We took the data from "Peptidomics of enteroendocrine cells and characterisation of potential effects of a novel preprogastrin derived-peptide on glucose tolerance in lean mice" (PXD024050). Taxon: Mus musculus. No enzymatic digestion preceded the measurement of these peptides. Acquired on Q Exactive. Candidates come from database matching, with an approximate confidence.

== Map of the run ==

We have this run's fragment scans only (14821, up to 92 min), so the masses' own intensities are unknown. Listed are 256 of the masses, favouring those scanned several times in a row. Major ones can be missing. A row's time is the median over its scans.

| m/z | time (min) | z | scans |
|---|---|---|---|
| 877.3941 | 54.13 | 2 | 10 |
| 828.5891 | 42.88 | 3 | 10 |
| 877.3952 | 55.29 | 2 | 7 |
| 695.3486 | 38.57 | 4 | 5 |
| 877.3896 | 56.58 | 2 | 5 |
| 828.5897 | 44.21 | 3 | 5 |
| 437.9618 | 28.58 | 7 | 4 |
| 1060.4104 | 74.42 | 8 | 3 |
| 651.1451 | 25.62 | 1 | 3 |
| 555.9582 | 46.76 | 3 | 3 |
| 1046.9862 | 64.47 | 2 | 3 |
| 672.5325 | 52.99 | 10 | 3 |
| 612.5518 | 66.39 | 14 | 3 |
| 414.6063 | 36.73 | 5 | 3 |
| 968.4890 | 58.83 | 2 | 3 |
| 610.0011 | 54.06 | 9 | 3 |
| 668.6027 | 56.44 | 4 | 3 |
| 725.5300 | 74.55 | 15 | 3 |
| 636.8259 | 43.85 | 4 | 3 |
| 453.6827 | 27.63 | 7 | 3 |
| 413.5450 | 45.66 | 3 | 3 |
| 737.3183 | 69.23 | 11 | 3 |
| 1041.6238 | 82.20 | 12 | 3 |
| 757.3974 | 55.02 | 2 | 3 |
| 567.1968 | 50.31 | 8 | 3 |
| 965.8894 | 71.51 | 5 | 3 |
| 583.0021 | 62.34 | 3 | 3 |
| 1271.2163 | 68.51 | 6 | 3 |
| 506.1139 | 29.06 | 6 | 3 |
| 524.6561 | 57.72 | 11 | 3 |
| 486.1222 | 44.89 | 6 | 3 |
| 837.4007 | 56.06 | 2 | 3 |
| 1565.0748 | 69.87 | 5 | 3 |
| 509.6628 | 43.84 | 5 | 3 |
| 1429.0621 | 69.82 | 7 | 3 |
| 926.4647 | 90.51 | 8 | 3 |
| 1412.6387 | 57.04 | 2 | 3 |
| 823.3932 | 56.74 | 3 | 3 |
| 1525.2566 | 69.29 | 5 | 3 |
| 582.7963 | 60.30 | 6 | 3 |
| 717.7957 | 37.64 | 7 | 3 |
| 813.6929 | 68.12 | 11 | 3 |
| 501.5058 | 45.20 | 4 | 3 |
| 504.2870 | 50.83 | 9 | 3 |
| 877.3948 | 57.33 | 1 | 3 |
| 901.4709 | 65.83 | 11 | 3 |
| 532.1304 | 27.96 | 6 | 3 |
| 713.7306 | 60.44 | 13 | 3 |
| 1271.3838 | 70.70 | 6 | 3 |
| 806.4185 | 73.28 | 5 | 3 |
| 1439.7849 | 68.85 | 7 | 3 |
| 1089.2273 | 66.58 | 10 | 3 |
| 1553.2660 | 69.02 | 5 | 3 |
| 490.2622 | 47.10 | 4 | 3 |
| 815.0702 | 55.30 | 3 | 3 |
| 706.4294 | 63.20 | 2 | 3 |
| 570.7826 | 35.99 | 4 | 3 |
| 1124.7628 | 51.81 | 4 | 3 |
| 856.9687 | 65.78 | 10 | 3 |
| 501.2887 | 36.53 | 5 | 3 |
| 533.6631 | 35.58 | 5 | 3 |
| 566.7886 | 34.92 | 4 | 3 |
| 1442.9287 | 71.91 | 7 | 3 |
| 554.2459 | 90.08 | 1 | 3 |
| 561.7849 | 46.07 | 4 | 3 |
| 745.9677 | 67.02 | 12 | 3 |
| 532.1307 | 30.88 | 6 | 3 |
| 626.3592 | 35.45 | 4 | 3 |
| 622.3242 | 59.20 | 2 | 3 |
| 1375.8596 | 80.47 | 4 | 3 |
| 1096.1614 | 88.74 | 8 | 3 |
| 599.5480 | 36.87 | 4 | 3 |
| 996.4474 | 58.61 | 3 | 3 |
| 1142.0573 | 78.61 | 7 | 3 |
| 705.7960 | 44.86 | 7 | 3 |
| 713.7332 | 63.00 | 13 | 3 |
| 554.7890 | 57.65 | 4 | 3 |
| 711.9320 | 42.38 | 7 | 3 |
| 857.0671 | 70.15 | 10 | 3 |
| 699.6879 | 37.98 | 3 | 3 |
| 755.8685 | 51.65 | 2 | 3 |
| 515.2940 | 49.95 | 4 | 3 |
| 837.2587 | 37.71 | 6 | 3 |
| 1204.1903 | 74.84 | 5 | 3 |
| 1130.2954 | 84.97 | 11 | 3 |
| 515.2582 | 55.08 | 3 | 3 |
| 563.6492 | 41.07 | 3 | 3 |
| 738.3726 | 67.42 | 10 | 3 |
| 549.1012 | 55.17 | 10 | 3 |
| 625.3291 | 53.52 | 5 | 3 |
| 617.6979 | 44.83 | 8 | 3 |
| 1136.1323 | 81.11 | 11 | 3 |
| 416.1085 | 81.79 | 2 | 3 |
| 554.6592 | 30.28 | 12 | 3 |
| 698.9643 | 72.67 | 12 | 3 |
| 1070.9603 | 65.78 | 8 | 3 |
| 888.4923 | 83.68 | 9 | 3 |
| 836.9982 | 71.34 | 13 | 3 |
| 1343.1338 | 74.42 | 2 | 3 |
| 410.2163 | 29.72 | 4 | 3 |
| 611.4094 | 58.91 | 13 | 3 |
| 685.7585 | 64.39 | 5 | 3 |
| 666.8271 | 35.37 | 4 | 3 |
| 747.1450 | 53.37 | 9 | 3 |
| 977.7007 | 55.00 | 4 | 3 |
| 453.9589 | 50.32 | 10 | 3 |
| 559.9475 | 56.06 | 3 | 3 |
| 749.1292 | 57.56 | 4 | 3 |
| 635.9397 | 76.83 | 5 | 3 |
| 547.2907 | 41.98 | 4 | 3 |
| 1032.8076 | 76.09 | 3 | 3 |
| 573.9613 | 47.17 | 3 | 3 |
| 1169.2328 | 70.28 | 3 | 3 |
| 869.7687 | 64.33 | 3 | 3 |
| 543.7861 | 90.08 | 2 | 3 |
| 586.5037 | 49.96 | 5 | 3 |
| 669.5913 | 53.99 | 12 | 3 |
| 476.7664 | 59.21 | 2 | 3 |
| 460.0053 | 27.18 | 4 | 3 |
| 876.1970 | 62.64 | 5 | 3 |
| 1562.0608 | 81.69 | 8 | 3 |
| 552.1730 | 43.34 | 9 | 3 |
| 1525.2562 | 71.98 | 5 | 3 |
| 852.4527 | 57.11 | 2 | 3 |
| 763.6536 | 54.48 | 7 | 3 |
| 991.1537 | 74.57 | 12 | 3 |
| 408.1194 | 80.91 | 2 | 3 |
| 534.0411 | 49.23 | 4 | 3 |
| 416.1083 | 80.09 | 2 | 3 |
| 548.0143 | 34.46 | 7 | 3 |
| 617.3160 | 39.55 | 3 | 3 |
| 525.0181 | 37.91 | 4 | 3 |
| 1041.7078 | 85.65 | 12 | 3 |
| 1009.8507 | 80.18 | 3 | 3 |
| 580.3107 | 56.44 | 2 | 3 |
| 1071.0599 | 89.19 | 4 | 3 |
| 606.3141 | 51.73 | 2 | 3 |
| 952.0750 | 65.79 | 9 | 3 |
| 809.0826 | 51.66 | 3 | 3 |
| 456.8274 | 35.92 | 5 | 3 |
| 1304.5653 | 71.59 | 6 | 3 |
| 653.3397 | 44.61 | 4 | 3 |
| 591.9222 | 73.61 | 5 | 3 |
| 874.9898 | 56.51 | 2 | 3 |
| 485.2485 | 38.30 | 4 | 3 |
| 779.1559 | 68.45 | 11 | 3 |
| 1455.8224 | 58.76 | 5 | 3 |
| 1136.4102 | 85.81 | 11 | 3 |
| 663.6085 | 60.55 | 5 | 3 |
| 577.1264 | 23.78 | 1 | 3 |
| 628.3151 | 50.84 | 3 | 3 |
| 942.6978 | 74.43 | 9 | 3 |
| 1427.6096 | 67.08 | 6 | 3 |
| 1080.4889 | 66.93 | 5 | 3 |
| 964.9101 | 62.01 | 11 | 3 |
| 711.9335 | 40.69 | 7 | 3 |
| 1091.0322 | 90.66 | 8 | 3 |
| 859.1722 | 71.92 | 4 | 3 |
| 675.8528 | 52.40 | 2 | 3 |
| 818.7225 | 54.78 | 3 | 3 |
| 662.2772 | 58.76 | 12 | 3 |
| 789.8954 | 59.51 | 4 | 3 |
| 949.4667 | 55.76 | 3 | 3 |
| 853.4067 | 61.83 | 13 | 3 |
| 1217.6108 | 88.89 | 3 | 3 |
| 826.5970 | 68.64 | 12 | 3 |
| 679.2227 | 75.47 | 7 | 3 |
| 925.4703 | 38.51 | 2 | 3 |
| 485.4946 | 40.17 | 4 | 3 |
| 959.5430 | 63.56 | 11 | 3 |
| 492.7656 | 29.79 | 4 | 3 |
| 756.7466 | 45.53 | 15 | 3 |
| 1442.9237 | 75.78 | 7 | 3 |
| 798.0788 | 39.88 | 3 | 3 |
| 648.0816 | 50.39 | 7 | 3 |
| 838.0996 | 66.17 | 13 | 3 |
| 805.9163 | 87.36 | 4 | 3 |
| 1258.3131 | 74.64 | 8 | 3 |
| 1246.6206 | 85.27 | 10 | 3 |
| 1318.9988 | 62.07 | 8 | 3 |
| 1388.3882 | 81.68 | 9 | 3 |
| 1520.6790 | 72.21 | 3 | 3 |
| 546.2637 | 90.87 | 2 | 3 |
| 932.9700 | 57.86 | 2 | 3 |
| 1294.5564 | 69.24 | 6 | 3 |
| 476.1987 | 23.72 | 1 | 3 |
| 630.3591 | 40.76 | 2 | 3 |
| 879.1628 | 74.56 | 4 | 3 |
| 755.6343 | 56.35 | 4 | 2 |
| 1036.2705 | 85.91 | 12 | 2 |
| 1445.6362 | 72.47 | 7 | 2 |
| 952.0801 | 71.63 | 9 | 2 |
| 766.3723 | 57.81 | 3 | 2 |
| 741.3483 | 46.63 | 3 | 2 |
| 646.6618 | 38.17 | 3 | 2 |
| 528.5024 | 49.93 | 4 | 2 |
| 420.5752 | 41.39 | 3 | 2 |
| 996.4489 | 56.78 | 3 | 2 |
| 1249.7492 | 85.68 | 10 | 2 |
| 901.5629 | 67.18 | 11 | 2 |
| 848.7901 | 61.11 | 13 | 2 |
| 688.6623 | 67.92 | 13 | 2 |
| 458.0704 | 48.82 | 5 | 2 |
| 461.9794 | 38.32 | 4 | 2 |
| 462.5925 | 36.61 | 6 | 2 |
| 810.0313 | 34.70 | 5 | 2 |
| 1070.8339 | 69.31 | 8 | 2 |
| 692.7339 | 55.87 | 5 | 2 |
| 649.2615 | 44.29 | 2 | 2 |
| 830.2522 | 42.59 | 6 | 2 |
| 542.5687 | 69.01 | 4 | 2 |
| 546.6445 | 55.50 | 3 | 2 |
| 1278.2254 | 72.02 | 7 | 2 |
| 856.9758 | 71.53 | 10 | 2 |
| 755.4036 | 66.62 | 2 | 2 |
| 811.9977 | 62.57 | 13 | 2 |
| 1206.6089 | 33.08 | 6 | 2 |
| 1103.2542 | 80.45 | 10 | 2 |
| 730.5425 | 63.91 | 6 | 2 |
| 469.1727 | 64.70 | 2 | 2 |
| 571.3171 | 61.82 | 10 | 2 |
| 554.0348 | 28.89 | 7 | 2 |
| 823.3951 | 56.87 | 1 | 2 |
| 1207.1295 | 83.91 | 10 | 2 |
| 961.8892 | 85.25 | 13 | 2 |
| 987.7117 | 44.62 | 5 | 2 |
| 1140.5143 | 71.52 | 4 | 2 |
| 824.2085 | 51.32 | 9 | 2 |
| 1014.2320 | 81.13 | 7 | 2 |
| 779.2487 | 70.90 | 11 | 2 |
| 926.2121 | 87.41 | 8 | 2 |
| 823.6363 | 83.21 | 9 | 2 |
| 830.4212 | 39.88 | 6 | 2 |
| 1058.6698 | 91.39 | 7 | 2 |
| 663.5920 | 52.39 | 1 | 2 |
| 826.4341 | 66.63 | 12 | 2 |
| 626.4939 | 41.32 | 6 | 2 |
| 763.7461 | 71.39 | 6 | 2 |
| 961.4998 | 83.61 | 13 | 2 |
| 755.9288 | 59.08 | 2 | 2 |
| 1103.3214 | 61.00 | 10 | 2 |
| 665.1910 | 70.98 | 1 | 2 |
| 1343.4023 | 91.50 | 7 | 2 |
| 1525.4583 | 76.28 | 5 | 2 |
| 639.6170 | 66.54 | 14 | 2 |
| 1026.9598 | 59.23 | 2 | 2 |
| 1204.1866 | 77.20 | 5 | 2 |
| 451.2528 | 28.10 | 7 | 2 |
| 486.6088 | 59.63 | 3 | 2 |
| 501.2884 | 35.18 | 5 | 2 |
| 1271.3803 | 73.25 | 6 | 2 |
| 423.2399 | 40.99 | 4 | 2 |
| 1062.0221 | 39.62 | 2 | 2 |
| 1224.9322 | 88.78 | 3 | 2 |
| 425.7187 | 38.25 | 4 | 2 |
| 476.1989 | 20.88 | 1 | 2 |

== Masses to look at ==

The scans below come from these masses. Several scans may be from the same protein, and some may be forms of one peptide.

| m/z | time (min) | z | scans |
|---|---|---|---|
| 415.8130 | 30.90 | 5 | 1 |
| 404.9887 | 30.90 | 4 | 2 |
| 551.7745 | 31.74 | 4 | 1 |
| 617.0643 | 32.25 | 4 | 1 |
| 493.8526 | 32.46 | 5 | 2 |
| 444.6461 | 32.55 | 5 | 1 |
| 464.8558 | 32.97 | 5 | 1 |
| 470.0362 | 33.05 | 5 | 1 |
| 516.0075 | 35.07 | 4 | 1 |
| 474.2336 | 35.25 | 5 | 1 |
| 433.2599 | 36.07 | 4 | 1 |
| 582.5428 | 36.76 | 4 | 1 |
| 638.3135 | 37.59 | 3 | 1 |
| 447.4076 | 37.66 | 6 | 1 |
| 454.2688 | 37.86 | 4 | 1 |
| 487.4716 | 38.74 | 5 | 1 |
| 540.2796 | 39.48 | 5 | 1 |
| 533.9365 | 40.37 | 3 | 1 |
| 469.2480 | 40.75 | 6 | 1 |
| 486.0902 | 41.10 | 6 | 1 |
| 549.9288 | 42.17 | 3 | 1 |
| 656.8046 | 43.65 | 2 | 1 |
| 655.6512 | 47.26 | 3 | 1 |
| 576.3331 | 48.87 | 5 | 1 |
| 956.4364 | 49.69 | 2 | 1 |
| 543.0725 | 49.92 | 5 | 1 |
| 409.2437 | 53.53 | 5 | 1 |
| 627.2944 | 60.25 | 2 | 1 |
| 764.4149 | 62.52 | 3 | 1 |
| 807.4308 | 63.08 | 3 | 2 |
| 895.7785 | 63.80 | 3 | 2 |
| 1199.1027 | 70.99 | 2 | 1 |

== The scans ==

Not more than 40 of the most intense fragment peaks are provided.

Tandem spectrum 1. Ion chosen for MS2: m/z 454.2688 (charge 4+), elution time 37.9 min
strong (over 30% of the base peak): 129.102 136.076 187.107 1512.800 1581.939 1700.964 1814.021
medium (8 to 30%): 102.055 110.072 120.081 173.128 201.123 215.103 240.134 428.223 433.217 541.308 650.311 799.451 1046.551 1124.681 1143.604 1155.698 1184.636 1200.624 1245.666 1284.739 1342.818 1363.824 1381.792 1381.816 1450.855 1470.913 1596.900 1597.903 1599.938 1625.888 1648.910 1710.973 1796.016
Proposed peptide: DVEKNNSRIKLGLKSL
Match confidence: good, 85%
Peak assignments: a2 (187.107) | y14-H2O (1581.939) | y2-H2O (201.123) | y12 (1342.818) | y13 (1470.913) | immonium E (102.055) | b2 (215.103) | b10 (1184.636)

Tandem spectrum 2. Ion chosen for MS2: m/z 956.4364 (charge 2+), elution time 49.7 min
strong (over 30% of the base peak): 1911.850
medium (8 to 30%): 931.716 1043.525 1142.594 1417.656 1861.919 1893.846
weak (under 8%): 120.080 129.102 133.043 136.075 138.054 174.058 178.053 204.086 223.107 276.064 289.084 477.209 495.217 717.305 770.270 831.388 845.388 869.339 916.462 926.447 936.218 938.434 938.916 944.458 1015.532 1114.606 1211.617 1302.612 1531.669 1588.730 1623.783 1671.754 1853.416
Proposed peptide: [Acetyl]-MDSQGRKVVVC[Carbamidomethyl]DNGTGF
Match confidence: firm, 99%
Peak assignments: p (1911.850) | b9 (1043.525) | b10 (1142.594) | b12 (1417.656) | y15 (1623.783) | b8 (944.458) | b7 (845.388) | a9 (1015.532) | y7 (770.270) | b2 (289.084) | b15-H2O (1671.754) | b1 (174.058) | immonium F (120.080) | immonium C(cam) (133.043) | y2 (223.107) | b11 (1302.612) | y8 (869.339) | b8-H2O (926.447) | a8 (916.462) | y5 (495.217) | y5-H2O (477.209)

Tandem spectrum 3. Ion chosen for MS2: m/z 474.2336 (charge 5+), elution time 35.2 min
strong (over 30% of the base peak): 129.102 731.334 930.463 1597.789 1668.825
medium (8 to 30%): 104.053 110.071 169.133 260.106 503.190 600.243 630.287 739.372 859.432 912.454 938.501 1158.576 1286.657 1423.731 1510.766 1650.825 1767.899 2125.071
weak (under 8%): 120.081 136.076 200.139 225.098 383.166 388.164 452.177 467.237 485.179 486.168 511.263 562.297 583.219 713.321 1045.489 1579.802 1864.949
Proposed peptide: MQQDPVASSHKIDAKTYREY
Match confidence: firm, 99%
Peak assignments: y14 (1668.825) | y5 (731.334) | y7 (930.463) | y13 (1597.789) | b4 (503.190) | b5 (600.243) | y12 (1510.766) | y14-H2O (1650.825) | y11 (1423.731) | y4 (630.287) | b2 (260.106) | y15 (1767.899) | y9 (1158.576) | immonium H (110.071) | y7-H2O (912.454) | y6 (859.432) | immonium M (104.053) | int(AK) (200.139) | y16 (1864.949) | y8 (1045.489) | y5-H2O (713.321) | immonium Y (136.076) | b4-H2O (485.179) | b3 (388.164) | b5-NH3 (583.219) | b4-NH3 (486.168) | int(SH) (225.098) | int(ASSH) (383.166)

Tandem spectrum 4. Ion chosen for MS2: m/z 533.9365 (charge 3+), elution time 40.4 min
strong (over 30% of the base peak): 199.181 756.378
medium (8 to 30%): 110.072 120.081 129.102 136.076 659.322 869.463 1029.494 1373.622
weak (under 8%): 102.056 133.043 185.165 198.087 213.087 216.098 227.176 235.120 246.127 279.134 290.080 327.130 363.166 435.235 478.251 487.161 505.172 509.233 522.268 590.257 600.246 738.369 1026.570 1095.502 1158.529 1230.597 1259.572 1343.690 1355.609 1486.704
Proposed peptide: IIGGTEC[Carbamidomethyl]IPHSRPY
Match confidence: firm, 99%
Peak assignments: y6 (756.378) | a2 (199.181) | y12 (1373.622) | y8 (1029.494) | y7 (869.463) | y5 (659.322) | immonium Y (136.076) | immonium H (110.072) | b2 (227.176) | y4 (522.268) | y12-H2O (1355.609) | int(PHSR) (478.251) | y9 (1158.529) | y2 (279.134) | immonium E (102.056) | int(GGT) (216.098) | y3 (435.235) | int(GGT-H2O) (198.087) | y13 (1486.704) | y6-H2O (738.369) | int(PH) (235.120) | immonium C(cam) (133.043) | int(EC[Carbamidomethyl]) (290.080) | y10 (1259.572)

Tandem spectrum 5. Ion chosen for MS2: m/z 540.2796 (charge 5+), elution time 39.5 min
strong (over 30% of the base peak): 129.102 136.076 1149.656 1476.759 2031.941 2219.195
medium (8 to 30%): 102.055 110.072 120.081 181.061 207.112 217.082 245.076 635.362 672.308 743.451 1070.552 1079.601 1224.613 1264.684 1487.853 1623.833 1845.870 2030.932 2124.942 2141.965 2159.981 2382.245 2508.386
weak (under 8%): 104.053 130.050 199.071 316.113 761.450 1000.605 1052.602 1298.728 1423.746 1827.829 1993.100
Proposed peptide: DEAYPEKKLFPDDPYKKARQKM
Match confidence: good, 90%
Peak assignments: y18 (2219.195) | y9 (1149.656) | y12 (1476.759) | immonium Y (136.076) | a2 (217.082) | b2 (245.076) | immonium F (120.081) | immonium E (102.055) | y10 (1264.684) | y13 (1623.833) | y19 (2382.245) | y8 (1052.602) | y16 (1993.100) | y6 (761.450) | b3 (316.113) | immonium M (104.053)

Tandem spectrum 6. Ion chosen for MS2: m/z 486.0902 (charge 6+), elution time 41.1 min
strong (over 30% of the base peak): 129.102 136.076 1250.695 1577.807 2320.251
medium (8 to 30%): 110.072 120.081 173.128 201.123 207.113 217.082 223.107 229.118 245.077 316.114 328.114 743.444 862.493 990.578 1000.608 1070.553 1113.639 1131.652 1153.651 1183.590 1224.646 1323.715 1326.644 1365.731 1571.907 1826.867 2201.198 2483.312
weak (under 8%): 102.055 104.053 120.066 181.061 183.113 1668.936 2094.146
Proposed peptide: LDEAYPEKKLFPDDPYKKARQKMT
Match confidence: good, 90%
Peak assignments: y10 (1250.695) | y19 (2320.251) | y13 (1577.807) | immonium Y (136.076) | immonium F (120.081) | int(PEKKLF) (743.444) | int(DE) (245.077) | int(DE-CO) (217.082) | a2 (201.123) | int(DEA) (316.114) | b2 (229.118) | y20 (2483.312) | y9 (1153.651) | y11 (1365.731) | int(PDD) (328.114) | y8 (990.578) | y7 (862.493) | y1 (120.066) | y1-H2O (102.055) | y17 (2094.146) | immonium M (104.053)

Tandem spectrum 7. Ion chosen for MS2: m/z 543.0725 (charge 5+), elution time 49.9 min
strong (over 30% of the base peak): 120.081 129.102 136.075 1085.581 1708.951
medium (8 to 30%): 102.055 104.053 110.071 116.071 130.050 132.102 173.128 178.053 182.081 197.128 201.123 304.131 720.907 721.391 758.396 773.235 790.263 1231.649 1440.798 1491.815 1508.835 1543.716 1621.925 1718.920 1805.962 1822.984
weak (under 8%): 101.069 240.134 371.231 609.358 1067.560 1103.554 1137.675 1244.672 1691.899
Proposed peptide: PSC[Carbamidomethyl]SEDNVNSLQELEKKINHEKL
Match confidence: good, 90%
Peak assignments: y14 (1708.951) | y12-NH3 (1491.815) | y15-NH3 (1805.962) | y15 (1822.984) | immonium H (110.071) | y12 (1508.835) | y1 (132.102) | b7 (790.263) | y13 (1621.925) | immonium E (102.055) | b7-NH3 (773.235) | y18-NH3 2+ (1067.560) | immonium Q (101.069) | y3-H2O (371.231)

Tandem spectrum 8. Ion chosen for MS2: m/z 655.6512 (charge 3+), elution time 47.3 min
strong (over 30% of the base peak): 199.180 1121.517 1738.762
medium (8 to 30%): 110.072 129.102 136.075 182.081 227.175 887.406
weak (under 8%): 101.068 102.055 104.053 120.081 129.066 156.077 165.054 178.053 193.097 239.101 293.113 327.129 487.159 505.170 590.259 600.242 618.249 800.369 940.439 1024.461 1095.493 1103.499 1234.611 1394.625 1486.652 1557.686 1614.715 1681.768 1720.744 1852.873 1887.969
Compared with scan 4, this peptide measures about 365.14 Da heavier. Shared peaks include scan 4's b2. Moved by the same mass: that scan's y3 to 800.369 (y6 here), y4 to 887.406 (y7 here), y5 to 1024.461 (y8 here), y6 to 1121.517 (y9 here), y7 to 1234.611 (y10 here).
Proposed peptide: IIGGTEC[Carbamidomethyl]IPHSRPYMAY
Match confidence: firm, 99%
Peak assignments: y9 (1121.517) | a2 (199.180) | y15 (1738.762) | immonium H (110.072) | y1 (182.081) | immonium Y (136.075) | b2 (227.175) | y7 (887.406) | y8 (1024.461) | y15-H2O (1720.744) | immonium E (102.055) | y10 (1234.611) | y6 (800.369) | y11 (1394.625) | immonium M (104.053) | y14 (1681.768) | y9-H2O (1103.499)

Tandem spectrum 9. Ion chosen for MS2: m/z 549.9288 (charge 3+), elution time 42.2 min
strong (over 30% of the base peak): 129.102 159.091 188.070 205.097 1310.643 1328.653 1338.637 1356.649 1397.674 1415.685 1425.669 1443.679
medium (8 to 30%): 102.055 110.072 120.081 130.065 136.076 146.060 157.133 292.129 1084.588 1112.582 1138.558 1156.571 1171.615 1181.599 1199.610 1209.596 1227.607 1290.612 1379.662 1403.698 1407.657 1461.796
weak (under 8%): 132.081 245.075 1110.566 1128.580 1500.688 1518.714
Proposed peptide: EDIAQRSRAEAESW
Match confidence: firm, 99%
Peak assignments: b12 (1356.649) | b13-H2O (1425.669) | b13 (1443.679) | b12-H2O (1338.637) | a13 (1415.685) | a12 (1328.653) | y1 (205.097) | immonium W (159.091) | b10-H2O (1138.558) | a11 (1199.610) | y2 (292.129) | b11-H2O (1209.596) | b10 (1156.571) | b11 (1227.607) | a1 (102.055) | y12 (1403.698) | y11 (1290.612) | a10 (1128.580) | y13 (1518.714) | b2 (245.075)

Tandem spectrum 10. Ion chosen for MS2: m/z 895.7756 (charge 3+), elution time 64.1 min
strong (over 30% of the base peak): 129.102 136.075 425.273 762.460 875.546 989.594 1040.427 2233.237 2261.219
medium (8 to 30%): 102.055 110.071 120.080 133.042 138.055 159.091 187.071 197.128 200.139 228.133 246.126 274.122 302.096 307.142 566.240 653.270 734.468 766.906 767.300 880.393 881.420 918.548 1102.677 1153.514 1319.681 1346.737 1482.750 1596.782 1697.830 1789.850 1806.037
Proposed peptide: APGPRGLIINLEDGEIC[Carbamidomethyl]LNSMQC[Carbamidomethyl]K
Match confidence: good, 90%
Peak assignments: b10 (989.594) | y1-H2O (129.102) | y8 (1040.427) | b8 (762.460) | b9 (875.546) | b11 (1102.677) | y2 (307.142) | immonium E (102.055) | y5 (653.270) | b13 (1346.737) | immonium C(cam) (133.042) | b15 2+ (766.906) | a8 (734.468) | y7 (880.393) | y4 (566.240) | int(EDG) (302.096) | y9 (1153.514)

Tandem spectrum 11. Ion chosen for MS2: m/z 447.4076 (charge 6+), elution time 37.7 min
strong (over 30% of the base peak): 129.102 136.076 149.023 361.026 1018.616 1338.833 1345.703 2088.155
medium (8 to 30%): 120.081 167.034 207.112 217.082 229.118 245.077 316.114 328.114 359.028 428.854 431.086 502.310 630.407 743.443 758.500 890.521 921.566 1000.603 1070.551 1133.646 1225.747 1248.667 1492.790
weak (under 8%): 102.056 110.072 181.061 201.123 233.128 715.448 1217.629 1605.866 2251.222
Compared with scan 6, this peptide measures about 232.10 Da lighter. Shared peaks include scan 6's b2. Shifted by that mass: scan 6's y7 to 630.407 (y5 here), y8 to 758.500 (y6 here), y9 to 921.566 (y7 here), y10 to 1018.616 (y8 here), y11 to 1133.646 (y9 here).
Proposed peptide: LDEAYPEKKLFPDDPYKKARQK
Match confidence: firm, 99%
Peak assignments: y8 (1018.616) | y17 (2088.155) | immonium Y (136.076) | y1-H2O (129.102) | immonium F (120.081) | y5 (630.407) | int(PEKKLF) (743.443) | int(DE-CO) (217.082) | y7 (921.566) | y9 (1133.646) | int(DE) (245.077) | int(PDD) (328.114) | y6 (758.500) | y4 (502.310) | b2 (229.118) | int(DEA) (316.114) | y10 (1248.667) | y12 (1492.790) | y13 (1605.866) | y20-NH3 2+ (1217.629) | a2 (201.123) | immonium E (102.056) | y18 (2251.222)

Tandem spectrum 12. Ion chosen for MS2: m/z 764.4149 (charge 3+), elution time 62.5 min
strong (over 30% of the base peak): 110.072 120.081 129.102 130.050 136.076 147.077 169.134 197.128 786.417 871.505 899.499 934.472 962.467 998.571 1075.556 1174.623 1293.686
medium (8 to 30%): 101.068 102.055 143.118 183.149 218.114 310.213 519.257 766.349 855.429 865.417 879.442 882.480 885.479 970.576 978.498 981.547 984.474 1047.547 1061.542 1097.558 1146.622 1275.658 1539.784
Proposed peptide: FEKNPLGLVPVLENSQGHLVT
Match confidence: good, 90%
Peak assignments: b8 (899.499) | y12 (1293.686) | b9 (998.571) | immonium H (110.072) | immonium F (120.081) | b7 (786.417) | a8 (871.505) | y10 (1097.558) | b8-NH3 (882.480) | y1-H2O (102.055) | y9 (984.474) | b9-NH3 (981.547) | y12-H2O (1275.658) | a9 (970.576) | b4 (519.257) | int(LVP) (310.213) | y8 (855.429)

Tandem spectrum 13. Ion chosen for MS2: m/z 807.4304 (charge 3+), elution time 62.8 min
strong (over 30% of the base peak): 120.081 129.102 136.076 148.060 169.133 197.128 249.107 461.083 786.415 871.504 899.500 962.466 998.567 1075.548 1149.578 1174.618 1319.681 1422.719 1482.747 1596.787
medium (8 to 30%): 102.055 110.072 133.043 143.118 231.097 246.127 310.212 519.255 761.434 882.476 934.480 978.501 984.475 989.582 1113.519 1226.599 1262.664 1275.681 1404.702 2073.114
Compared with scan 12, the neutral mass is about 129.05 Da heavier. Shared peaks include scan 12's b4, b7, b8 and b9. Shifted by that mass: that scan's y8 to 984.475 (y9 here), y9 to 1113.519 (y10 here), y10 to 1226.599 (y11 here), y12 to 1422.719 (y13 here).
Proposed peptide: FEKNPLGLVPVLENSQGHLVTE
Match confidence: good, 90%
Peak assignments: y2 (249.107) | y13 (1422.719) | b8 (899.500) | b9 (998.567) | int(VP) (197.128) | int(VP-CO) (169.133) | b7 (786.415) | y1 (148.060) | immonium F (120.081) | a8 (871.504) | immonium E (102.055) | b4 (519.255) | b8-NH3 (882.476) | y11 (1226.599) | y10 (1113.519) | immonium H (110.072) | y9 (984.475) | y13-H2O (1404.702) | y2-H2O (231.097) | int(LVP) (310.212) | b19 (2073.114)

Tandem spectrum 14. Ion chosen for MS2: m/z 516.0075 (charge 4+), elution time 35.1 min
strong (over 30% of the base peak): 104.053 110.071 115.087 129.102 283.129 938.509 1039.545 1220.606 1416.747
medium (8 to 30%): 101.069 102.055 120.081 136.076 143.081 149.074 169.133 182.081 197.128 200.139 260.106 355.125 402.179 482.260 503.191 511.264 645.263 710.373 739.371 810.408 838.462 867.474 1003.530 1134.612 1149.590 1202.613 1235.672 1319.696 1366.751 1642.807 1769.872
Proposed peptide: AAMQQDPVASSHKIDAKTY
Match confidence: firm, 99%
Peak assignments: y13 (1416.747) | immonium M (104.053) | immonium H (110.071) | a2 (115.087) | y2 (283.129) | y10 (1149.590) | int(PV-CO) (169.133) | b6 (645.263) | y11-H2O (1202.613) | int(MQ) (260.106) | immonium Y (136.076) | b2 (143.081) | y14 3+ (511.264) | y12 (1319.696) | y16-H2O (1769.872) | y1 (182.081) | int(AK) (200.139) | y4 (482.260) | y15-NH3 (1642.807) | y6 (710.373) | int(PV) (197.128) | y7 (838.462) | int(MQQD) (503.191) | b4 (402.179)

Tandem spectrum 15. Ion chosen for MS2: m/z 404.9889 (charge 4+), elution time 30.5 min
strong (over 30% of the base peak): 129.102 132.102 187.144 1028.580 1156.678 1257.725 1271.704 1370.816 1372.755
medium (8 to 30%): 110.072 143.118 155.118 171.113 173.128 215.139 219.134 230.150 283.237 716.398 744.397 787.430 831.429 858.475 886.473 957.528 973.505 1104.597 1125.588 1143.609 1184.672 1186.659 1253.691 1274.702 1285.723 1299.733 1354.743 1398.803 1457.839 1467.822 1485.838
Proposed peptide: ITKAVAASKERSGVSL
Match confidence: good, 90%
Peak assignments: a14 (1370.816) | y1 (132.102) | a2 (187.144) | y2 (219.134) | b14 (1398.803) | y13 (1274.702) | b15 (1485.838) | b13 (1299.733) | a15 (1457.839) | b2 (215.139) | b15-H2O (1467.822) | y11 (1104.597)

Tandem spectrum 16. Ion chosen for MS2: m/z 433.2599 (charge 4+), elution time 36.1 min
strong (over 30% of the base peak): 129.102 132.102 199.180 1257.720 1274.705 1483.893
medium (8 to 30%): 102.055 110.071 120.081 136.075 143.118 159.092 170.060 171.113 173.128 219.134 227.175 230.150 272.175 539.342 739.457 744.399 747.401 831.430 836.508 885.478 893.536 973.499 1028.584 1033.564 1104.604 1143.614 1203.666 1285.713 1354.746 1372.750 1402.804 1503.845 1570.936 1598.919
Compared with scan 15, the neutral mass is about 113.08 Da heavier. Shared peaks include that scan's y1, y2, y11 and y13. Moved by the same mass: scan 15's b15 to 1598.919 (b16 here).
Proposed peptide: LITKAVAASKERSGVSL
Match confidence: firm, 99%
Peak assignments: a2 (199.180) | y13 (1274.705) | y1 (132.102) | y15 (1503.845) | y2 (219.134) | y11 (1104.604) | b2 (227.175) | y14 (1402.804) | a16 (1570.936) | b16 (1598.919) | y12 (1203.666) | y7 (747.401) | y10 (1033.564) | immonium E (102.055)

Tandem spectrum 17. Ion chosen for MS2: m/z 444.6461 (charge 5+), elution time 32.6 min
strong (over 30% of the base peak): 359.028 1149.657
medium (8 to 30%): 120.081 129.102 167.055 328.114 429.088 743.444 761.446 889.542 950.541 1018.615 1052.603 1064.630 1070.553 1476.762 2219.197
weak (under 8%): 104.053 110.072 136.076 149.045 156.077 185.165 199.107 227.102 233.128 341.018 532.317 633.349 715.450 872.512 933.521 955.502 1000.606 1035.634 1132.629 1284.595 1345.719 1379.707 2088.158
Compared with scan 5, the neutral mass is about 478.17 Da lighter. Shared peaks include that scan's y6, y8, y9 and y12.
Proposed peptide: PEKKLFPDDPYKKARQKM
Match confidence: good, 90%
Peak assignments: y9 (1149.657) | y12 (1476.762) | b9 (1070.553) | y8 (1052.603) | y7 (889.542) | p (2219.197) | int(PDD) (328.114) | y6 (761.446) | immonium F (120.081) | b6 (743.444) | y11 (1379.707) | y9-NH3 (1132.629) | y5 (633.349) | immonium M (104.053) | a6 (715.450) | immonium Y (136.076) | a2 (199.107) | y7-NH3 (872.512) | b2 (227.102)

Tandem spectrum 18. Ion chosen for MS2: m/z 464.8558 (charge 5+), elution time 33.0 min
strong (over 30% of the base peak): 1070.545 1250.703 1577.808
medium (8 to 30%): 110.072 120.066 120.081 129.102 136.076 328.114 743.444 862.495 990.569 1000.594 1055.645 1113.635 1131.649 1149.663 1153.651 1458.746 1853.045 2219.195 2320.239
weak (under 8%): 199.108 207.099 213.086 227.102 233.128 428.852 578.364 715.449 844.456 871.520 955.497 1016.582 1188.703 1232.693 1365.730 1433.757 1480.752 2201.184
Against scan 17, the neutral mass is about 101.05 Da heavier. Recurring here: that scan's b2, b6 and b9. Shifted by that mass: that scan's y6 to 862.495 (y7 here), y8 to 1153.651 (y9 here), y9 to 1250.703 (y10 here), y11 to 1480.752 (y12 here), y12 to 1577.808 (y13 here).
Proposed peptide: PEKKLFPDDPYKKARQKMT
Match confidence: firm, 99%
Peak assignments: y10 (1250.703) | b9 (1070.545) | y13 (1577.808) | p (2320.239) | b6 (743.444) | y9 (1153.651) | immonium F (120.081) | int(PDD) (328.114) | y1 (120.066) | y7 (862.495) | immonium Y (136.076) | a6 (715.449) | a2 (199.108) | y10-H2O (1232.693) | b2 (227.102) | y12 (1480.752) | y11 (1365.730) | b18 (2201.184) | int(PD) (213.086) | b5-H2O (578.364)

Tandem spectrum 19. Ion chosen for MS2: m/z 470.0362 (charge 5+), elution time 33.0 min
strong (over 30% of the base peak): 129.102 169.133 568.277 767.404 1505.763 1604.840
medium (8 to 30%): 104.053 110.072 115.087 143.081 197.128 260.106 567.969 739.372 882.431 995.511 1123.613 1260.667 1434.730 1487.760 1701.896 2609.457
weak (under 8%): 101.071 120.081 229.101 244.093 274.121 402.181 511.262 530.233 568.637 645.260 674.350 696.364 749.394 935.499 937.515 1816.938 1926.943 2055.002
Against scan 14, this peptide measures about 285.14 Da heavier. Shared peaks include scan 14's b2, b4 and b6. Shifted by that mass: scan 14's y2 to 568.277 (y4 here), y4 to 767.404 (y6 here), y6 to 995.511 (y8 here), y7 to 1123.613 (y9 here), y10 to 1434.730 (y12 here).
Proposed peptide: AAMQQDPVASSHKIDAKTYRE
Match confidence: firm, 99%
Peak assignments: y13 (1505.763) | y6 (767.404) | y14 (1604.840) | y4 (568.277) | int(PV-CO) (169.133) | y12 (1434.730) | y15 (1701.896) | immonium M (104.053) | y15 3+ (567.969) | y9 (1123.613) | y8 (995.511) | y13-H2O (1487.760) | int(MQ) (260.106) | a2 (115.087) | immonium H (110.072) | int(PV) (197.128) | y10 (1260.667) | y7 (882.431) | b2 (143.081) | immonium Q (101.071) | y5 (696.364) | b4 (402.181) | y6-H2O (749.394) | y11 2+ (674.350) | b6 (645.260) | b3 (274.121) | y17-H2O (1926.943) | y16 (1816.938) | y18-H2O (2055.002) | int(QD) (244.093) | b5 (530.233)

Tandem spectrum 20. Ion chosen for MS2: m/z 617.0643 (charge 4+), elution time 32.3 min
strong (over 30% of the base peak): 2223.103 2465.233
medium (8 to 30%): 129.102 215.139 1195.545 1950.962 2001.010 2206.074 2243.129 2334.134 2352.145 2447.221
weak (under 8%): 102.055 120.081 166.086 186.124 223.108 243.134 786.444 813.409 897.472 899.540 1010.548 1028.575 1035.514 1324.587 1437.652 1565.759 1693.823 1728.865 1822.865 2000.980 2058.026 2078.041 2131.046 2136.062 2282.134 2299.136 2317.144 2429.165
Proposed peptide: IESGKKEGAKLEC[Carbamidomethyl]GGGRWGNKGF
Match confidence: firm, 99%
Peak assignments: p (2465.233) | y21 (2223.103) | y22 (2352.145) | y22-H2O (2334.134) | a2 (215.139) | y18 (1950.962) | y21-NH3 (2206.074) | b21 (2243.129) | y11 (1195.545) | b19 (2001.010) | y16 (1693.823) | y13 (1437.652) | b2 (243.134) | y12 (1324.587) | y17 (1822.865) | y20 (2136.062) | b10 (1028.575) | y14 (1565.759) | y10 (1035.514) | immonium F (120.081) | y2 (223.108) | y1 (166.086) | b22-H2O (2282.134) | int(GK) (186.124) | immonium E (102.055)

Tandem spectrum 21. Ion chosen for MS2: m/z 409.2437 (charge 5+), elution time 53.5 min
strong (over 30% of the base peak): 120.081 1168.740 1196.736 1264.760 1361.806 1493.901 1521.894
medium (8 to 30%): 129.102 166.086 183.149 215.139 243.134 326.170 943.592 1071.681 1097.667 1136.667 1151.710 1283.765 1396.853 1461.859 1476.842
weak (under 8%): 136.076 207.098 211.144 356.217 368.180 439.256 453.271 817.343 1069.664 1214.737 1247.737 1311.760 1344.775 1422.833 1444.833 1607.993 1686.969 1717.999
Proposed peptide: IELPIDPKLNKRRGFVF
Match confidence: firm, 99%
Peak assignments: y11 (1361.806) | immonium F (120.081) | y10 (1264.760) | y9 (1136.667) | a2 (215.139) | b2 (243.134) | int(PID) (326.170) | y1 (166.086) | int(LP-CO) (183.149) | y12 (1476.842) | b3 (356.217) | b4 (453.271) | int(LP) (211.144) | int(LPID) (439.256) | y10-NH3 (1247.737) | y14 (1686.969)

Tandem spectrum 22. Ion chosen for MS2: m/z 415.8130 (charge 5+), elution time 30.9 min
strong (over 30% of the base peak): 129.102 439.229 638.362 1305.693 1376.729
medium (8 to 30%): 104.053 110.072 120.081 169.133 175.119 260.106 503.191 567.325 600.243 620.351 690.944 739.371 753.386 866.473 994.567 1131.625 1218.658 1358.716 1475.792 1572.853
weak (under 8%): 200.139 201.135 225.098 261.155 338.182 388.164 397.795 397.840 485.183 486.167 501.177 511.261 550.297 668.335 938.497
Against scan 3, the neutral mass is about 292.10 Da lighter. Shared peaks include scan 3's b2, b3, b4 and b5. Moved by the same mass: scan 3's y4 to 338.182 (y2 here), y5 to 439.229 (y3 here), y6 to 567.325 (y4 here), y7 to 638.362 (y5 here), y8 to 753.386 (y6 here).
Proposed peptide: MQQDPVASSHKIDAKTYR
Match confidence: firm, 99%
Peak assignments: y12 (1376.729) | y5 (638.362) | y3 (439.229) | y11 (1305.693) | y10 (1218.658) | b4 (503.191) | y9 (1131.625) | y8 (994.567) | b5 (600.243) | b2 (260.106) | y4 (567.325) | y13 (1475.792) | y7 (866.473) | immonium H (110.072) | y6 (753.386) | y12-H2O (1358.716) | immonium M (104.053) | y5-H2O (620.351) | y14 (1572.853) | y1 (175.119) | y2 (338.182) | int(SH) (225.098) | b3 (388.164) | int(AK) (200.139) | b4-H2O (485.183) | y4-NH3 (550.297) | b4-NH3 (486.167)

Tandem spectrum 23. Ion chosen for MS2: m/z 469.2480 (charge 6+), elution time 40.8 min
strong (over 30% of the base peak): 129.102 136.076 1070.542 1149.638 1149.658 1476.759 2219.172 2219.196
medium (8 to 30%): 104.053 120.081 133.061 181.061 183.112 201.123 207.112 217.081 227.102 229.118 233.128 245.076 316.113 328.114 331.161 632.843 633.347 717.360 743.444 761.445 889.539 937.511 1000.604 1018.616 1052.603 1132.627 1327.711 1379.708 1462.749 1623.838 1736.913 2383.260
Against scan 6, the neutral mass is about 101.05 Da lighter. The peaks in common include that scan's b2. Shifted by that mass: that scan's y7 to 761.445 (y6 here), y8 to 889.539 (y7 here), y9 to 1052.603 (y8 here), y10 to 1149.658 (y9 here), y13 to 1476.759 (y12 here).
Proposed peptide: LDEAYPEKKLFPDDPYKKARQKM
Match confidence: firm, 99%
Peak assignments: y12 (1476.759) | immonium Y (136.076) | y9 (1149.658) | y18 (2219.196) | int(DE-CO) (217.081) | int(PEKKLF) (743.444) | int(DE) (245.076) | y6 (761.445) | y7 (889.539) | immonium F (120.081) | y8 (1052.603) | y5 (633.347) | int(DEA) (316.113) | int(PDD) (328.114) | b2 (229.118) | y9-NH3 (1132.627) | y11 (1379.708) | y13 (1623.838) | a2 (201.123) | y14 (1736.913) | immonium M (104.053) | y10 2+ (632.843) | int(PE) (227.102)

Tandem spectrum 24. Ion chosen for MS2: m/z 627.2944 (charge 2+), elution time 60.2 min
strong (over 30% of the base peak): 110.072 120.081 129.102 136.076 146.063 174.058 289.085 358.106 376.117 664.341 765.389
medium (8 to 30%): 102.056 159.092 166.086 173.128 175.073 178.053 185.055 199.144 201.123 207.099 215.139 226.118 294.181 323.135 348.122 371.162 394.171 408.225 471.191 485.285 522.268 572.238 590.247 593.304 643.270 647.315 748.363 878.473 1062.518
Proposed peptide: [Acetyl]-MDSLTAANNKF
Match confidence: firm, 99%
Peak assignments: b3-H2O (358.106) | immonium F (120.081) | y7 (765.389) | b1 (174.058) | b2 (289.085) | b3 (376.117) | a1 (146.063) | y6 (664.341) | y5 (593.304) | b4-H2O (471.191) | b5-H2O (572.238) | a3 (348.122) | y1 (166.086) | y7-NH3 (748.363) | y2 (294.181) | y4 (522.268) | y8 (878.473) | b6-H2O (643.270) | int(SL-CO) (173.128) | b5 (590.247) | int(SL) (201.123) | y3 (408.225) | int(LT) (215.139) | y10-H2O (1062.518) | y6-NH3 (647.315)

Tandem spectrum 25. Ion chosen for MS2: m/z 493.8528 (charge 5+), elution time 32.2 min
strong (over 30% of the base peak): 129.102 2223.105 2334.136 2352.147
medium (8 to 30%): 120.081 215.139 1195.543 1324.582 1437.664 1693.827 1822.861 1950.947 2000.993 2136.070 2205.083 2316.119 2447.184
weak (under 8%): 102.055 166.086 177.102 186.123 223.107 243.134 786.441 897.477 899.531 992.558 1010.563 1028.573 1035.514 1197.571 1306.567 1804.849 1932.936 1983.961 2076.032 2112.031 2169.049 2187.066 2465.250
Same neutral mass as scan 20, in a different charge state and at about the same time. Shared peaks include that scan's y12, y13, y16, y17, y18, y20, y21 and y22.
Proposed peptide: IESGKKEGAKLEC[Carbamidomethyl]GGGRWGNKGF
Match confidence: firm, 99%
Peak assignments: y21 (2223.105) | y22-H2O (2334.136) | y22 (2352.147) | a2 (215.139) | y18 (1950.947) | y11 (1195.543) | y13 (1437.664) | y16 (1693.827) | immonium F (120.081) | y21-H2O (2205.083) | y12 (1324.582) | b19 (2000.993) | y20 (2136.070) | y17 (1822.861) | y1 (166.086) | b2 (243.134) | y10 (1035.514) | y2 (223.107) | y17-H2O (1804.849) | y12-H2O (1306.567) | int(GK) (186.123) | b19-NH3 (1983.961) | y18-H2O (1932.936) | b10-H2O (1010.563) | immonium E (102.055) | b10 (1028.573)

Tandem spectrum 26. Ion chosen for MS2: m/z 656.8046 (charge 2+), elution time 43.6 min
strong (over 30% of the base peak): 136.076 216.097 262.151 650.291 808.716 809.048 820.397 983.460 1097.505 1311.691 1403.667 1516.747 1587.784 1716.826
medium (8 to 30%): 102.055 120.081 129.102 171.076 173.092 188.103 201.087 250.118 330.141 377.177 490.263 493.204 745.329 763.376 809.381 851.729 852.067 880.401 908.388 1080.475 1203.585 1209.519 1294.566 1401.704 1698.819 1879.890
Proposed peptide: NTNYGIC[Carbamidomethyl]LDSR
Match confidence: good, 90%
Peak assignments: y7 (820.397) | y5 (650.291) | b2 (216.097) | y8 (983.460) | y9 (1097.505) | y2 (262.151) | immonium Y (136.076) | y6 (763.376) | a2 (188.103) | b3 (330.141) | y9-NH3 (1080.475) | b4 (493.204) | y4 (490.263) | y3 (377.177)

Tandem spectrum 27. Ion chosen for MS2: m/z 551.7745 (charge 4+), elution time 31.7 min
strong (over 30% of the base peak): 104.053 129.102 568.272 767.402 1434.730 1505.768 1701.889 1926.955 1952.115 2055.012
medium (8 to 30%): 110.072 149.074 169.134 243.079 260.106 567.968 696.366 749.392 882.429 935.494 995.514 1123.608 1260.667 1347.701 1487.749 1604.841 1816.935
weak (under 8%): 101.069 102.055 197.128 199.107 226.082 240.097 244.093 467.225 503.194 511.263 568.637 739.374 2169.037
Relative to scan 22, the neutral mass is about 129.04 Da heavier. Recurring here: that scan's b2 and b4. Moved by the same mass: scan 22's y2 to 467.225 (y3 here), y3 to 568.272 (y4 here), y4 to 696.366 (y5 here), y5 to 767.402 (y6 here), y6 to 882.429 (y7 here).
Proposed peptide: MQQDPVASSHKIDAKTYRE
Match confidence: firm, 99%
Peak assignments: y13 (1505.768) | y15 (1701.889) | y6 (767.402) | y17-H2O (1926.955) | immonium M (104.053) | y4 (568.272) | y18-H2O (2055.012) | y12 (1434.730) | y14 (1604.841) | y9 (1123.608) | y8 (995.514) | b2 (260.106) | y7 (882.429) | y10 (1260.667) | y15 3+ (567.968) | int(PV-CO) (169.134) | immonium H (110.072) | y11 (1347.701) | y13-H2O (1487.749) | y5 (696.366) | b2-NH3 (243.079) | y6-H2O (749.392) | y3 (467.225) | int(PV) (197.128) | int(QD) (244.093) | immonium E (102.055) | b4 (503.194)

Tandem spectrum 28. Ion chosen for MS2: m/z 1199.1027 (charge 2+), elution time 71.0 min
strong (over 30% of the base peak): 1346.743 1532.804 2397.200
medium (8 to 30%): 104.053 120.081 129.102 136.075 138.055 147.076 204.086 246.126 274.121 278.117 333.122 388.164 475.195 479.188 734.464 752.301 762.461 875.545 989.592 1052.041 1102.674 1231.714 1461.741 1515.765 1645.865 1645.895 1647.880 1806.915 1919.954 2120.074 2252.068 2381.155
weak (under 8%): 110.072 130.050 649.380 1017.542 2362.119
Compared with scan 10, this peptide measures about 288.11 Da lighter. Recurring here: scan 10's b8, b9, b10, b11 and b13. Moved by the same mass: that scan's y8 to 752.301 (y6 here).
Proposed peptide: APGPRGLIINLEDGEIC[Carbamidomethyl]LNSMQ
Match confidence: firm, 99%
Peak assignments: p (2397.200) | b15 (1532.804) | b13 (1346.743) | y1 (147.076) | b8 (762.461) | b12 (1231.714) | b16 (1645.895) | b9 (875.545) | y2 (278.117) | b20 (2120.074) | int(IC[Carbamidomethyl]) (274.121) | b10 (989.592) | int(C[Carbamidomethyl]LN) (388.164) | b11 (1102.674) | y6 (752.301) | int(C[Carbamidomethyl]LNS) (475.195) | y4 (479.188) | int(NSM) (333.122) | b15-NH3 (1515.765) | int(IC[Carbamidomethyl]-CO) (246.126) | a8 (734.464) | immonium M (104.053) | b20-NH3 2+ (1052.041) | y1-NH3 (130.050) | b7 (649.380)

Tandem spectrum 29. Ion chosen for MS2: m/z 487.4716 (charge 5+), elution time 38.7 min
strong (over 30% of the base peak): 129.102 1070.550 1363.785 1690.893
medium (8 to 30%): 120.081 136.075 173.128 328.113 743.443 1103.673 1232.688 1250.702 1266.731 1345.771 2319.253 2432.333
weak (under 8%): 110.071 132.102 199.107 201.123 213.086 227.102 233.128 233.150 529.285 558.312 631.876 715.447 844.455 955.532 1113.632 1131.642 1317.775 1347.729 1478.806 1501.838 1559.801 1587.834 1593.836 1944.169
Compared with scan 18, this peptide measures about 113.08 Da heavier. Shared peaks include that scan's b2, b6 and b9. Moved by the same mass: scan 18's y1 to 233.150 (y2 here), y9 to 1266.731 (y10 here), y10 to 1363.785 (y11 here), y11 to 1478.806 (y12 here), y12 to 1593.836 (y13 here).
Proposed peptide: PEKKLFPDDPYKKARQKMTL
Match confidence: good, 90%
Peak assignments: y11 (1363.785) | b9 (1070.550) | y14 (1690.893) | immonium F (120.081) | y9 (1103.673) | y10 (1266.731) | b6 (743.443) | int(PDD) (328.113) | y19-NH3 (2319.253) | immonium Y (136.075) | y11-H2O (1345.771) | a6 (715.447) | y1 (132.102) | y13 (1593.836) | b8 (955.532) | b2 (227.102) | y12 (1478.806) | a2 (199.107) | int(PD) (213.086) | y2 (233.150)

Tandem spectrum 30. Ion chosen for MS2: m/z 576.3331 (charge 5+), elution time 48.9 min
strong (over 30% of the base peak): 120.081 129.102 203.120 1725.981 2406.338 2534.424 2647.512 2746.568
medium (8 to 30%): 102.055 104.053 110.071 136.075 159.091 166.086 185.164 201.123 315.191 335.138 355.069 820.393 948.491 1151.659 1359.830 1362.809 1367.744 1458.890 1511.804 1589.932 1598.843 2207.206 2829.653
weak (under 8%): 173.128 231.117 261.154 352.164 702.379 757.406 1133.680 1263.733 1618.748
Proposed peptide: MVLKAKGIRHEVININLKNKPEWF
Match confidence: firm, 99%
Peak assignments: y22 (2647.512) | y23 (2746.568) | y21 (2534.424) | immonium F (120.081) | a2 (203.120) | y20 (2406.338) | immonium M (104.053) | b14 (1589.932) | immonium H (110.071) | immonium W (159.091) | b12 (1362.809) | y1 (166.086) | y18 (2207.206) | y7 (948.491) | y6 (820.393) | immonium E (102.055) | b11 (1263.733) | b2 (231.117) | y2 (352.164)

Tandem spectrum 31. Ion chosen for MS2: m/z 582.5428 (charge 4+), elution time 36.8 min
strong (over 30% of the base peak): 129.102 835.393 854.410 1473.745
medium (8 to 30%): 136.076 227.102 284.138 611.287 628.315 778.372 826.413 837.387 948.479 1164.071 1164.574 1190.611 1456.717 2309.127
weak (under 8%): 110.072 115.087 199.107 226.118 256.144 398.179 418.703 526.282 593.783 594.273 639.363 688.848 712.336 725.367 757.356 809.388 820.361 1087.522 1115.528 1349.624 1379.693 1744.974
Proposed peptide: DRKNNPEPWNKLGPNEQYK
Match confidence: firm, 99%
Peak assignments: y12 (1473.745) | b7 (854.410) | y1-H2O (129.102) | y7 (835.393) | b5 (628.315) | b7-NH3 (837.387) | b5-NH3 (611.287) | a7 (826.413) | y8 (948.479) | p 2+ isotope (1164.574) | immonium Y (136.076) | y6 (778.372) | y10 (1190.611) | int(PE) (227.102) | y12-NH3 (1456.717) | y4 2+ (284.138) | p 2+ (1164.071) | int(PE-CO) (199.107) | int(PWNKL) (639.363) | int(PWN) (398.179) | b6 (725.367) | b11 (1379.693) | y11 2+ (688.848) | b7-H2O 2+ (418.703)

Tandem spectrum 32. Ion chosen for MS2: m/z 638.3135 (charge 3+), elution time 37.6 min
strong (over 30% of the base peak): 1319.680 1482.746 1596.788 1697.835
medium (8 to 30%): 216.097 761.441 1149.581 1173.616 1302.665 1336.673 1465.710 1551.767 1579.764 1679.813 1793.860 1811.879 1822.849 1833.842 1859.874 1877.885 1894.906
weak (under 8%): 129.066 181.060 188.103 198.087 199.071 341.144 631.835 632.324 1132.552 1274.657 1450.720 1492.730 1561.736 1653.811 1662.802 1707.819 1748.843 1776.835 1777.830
Proposed peptide: TNTNYGIC[Carbamidomethyl]LDSRRSKQ
Match confidence: firm, 99%
Peak assignments: y14 (1697.835) | y11 (1319.680) | y12 (1482.746) | y13 (1596.788) | b2 (216.097) | y6 (761.441) | y9 (1149.581) | y14-H2O (1679.813) | y13-NH3 (1579.764) | y15 (1811.879) | y15-H2O (1793.860) | y11-NH3 (1302.665) | y12-NH3 (1465.710) | y1-H2O (129.066) | y10 2+ (631.835) | b15-H2O (1748.843) | y9-NH3 (1132.552) | b2-NH3 (199.071) | b2-H2O (198.087) | a2 (188.103)

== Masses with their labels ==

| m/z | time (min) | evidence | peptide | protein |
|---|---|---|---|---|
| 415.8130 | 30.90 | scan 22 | MQQDPVASSHKIDAKTYR | Gsto1 |
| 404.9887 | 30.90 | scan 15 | ITKAVAASKERSGVSL | H1-4 (or a close relative) |
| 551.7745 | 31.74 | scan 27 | MQQDPVASSHKIDAKTYRE | Gsto1 |
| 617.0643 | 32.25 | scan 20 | IESGKKEGAKLEC[Carbamidomethyl]GGGRWGNKGF | Aldh1a1 (or a close relative) |
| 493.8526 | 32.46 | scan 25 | IESGKKEGAKLEC[Carbamidomethyl]GGGRWGNKGF | Aldh1a1 (or a close relative) |
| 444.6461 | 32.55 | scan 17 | PEKKLFPDDPYKKARQKM | Gsto1 |
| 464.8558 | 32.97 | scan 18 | PEKKLFPDDPYKKARQKMT | Gsto1 |
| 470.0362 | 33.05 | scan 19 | AAMQQDPVASSHKIDAKTYRE | Gsto1 |
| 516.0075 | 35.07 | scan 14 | AAMQQDPVASSHKIDAKTY | Gsto1 |
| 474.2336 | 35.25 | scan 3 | MQQDPVASSHKIDAKTYREY | Gsto1 |
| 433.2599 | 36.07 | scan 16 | LITKAVAASKERSGVSL | H1-4 (or a close relative) |
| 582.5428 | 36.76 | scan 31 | DRKNNPEPWNKLGPNEQYK | Ndufa4 |
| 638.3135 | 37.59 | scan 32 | TNTNYGIC[Carbamidomethyl]LDSRRSKQ | Clps |
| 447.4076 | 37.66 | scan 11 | LDEAYPEKKLFPDDPYKKARQK | Gsto1 |
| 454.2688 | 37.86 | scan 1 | DVEKNNSRIKLGLKSL | H1-4 (or a close relative) |
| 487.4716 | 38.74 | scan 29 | PEKKLFPDDPYKKARQKMTL | Gsto1 |
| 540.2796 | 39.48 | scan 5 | DEAYPEKKLFPDDPYKKARQKM | Gsto1 |
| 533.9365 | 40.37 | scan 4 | IIGGTEC[Carbamidomethyl]IPHSRPY | Cma1 |
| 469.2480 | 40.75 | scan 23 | LDEAYPEKKLFPDDPYKKARQKM | Gsto1 |
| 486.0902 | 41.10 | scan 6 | LDEAYPEKKLFPDDPYKKARQKMT | Gsto1 |
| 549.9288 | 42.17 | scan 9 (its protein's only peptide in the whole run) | EDIAQRSRAEAESW | Krt6a (or a close relative) (rests on one peptide) |
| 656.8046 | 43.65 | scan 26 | NTNYGIC[Carbamidomethyl]LDSR | Clps |
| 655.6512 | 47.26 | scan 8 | IIGGTEC[Carbamidomethyl]IPHSRPYMAY | Cma1 |
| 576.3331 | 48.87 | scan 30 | MVLKAKGIRHEVININLKNKPEWF | Gsto1 |
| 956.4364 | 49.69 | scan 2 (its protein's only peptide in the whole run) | [Acetyl]-MDSQGRKVVVC[Carbamidomethyl]DNGTGF | Actr2 (rests on one peptide) |
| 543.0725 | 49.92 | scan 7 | PSC[Carbamidomethyl]SEDNVNSLQELEKKINHEKL | Serpinb12 |
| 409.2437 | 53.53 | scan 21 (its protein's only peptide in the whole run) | IELPIDPKLNKRRGFVF | Hnrnpab (rests on one peptide) |
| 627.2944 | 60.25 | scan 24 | [Acetyl]-MDSLTAANNKF | Serpinb12 |
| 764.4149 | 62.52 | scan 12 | FEKNPLGLVPVLENSQGHLVT | Gsto1 |
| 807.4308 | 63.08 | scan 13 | FEKNPLGLVPVLENSQGHLVTE | Gsto1 |
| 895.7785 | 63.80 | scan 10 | APGPRGLIINLEDGEIC[Carbamidomethyl]LNSMQC[Carbamidomethyl]K | Clps |
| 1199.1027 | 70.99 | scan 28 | APGPRGLIINLEDGEIC[Carbamidomethyl]LNSMQ | Clps |

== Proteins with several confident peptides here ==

- Scans 1, 15 and 16: 3 peptides of Histone H1.4 (H1-4, P43274). These scans cover residues 43-59 and 72-87 of its 219 residues. Each could also come from a close relative.
- Scans 3, 5, 6, 11, 12, 13, 14, 17, 18, 19, 22, 23, 27, 29 and 30: 15 peptides of Glutathione S-transferase omega-1 (Gsto1, O09131). These scans cover residues 40-85, 93-117 and 203-224 of its 240 residues.
- Scans 4 and 8: 2 peptides of Chymase (Cma1, P21844). These scans cover residues 22-38 of its 247 residues.
- Scans 7 and 24: 2 peptides of Serpin B12 (Serpinb12, Q9D7P9). These scans cover residues 1-11 and 277-299 of its 423 residues.
- Scans 10, 26, 28 and 32: 4 peptides of Colipase (Clps, Q9CQC2). These scans cover residues 19-42 and 98-113 of its 113 residues.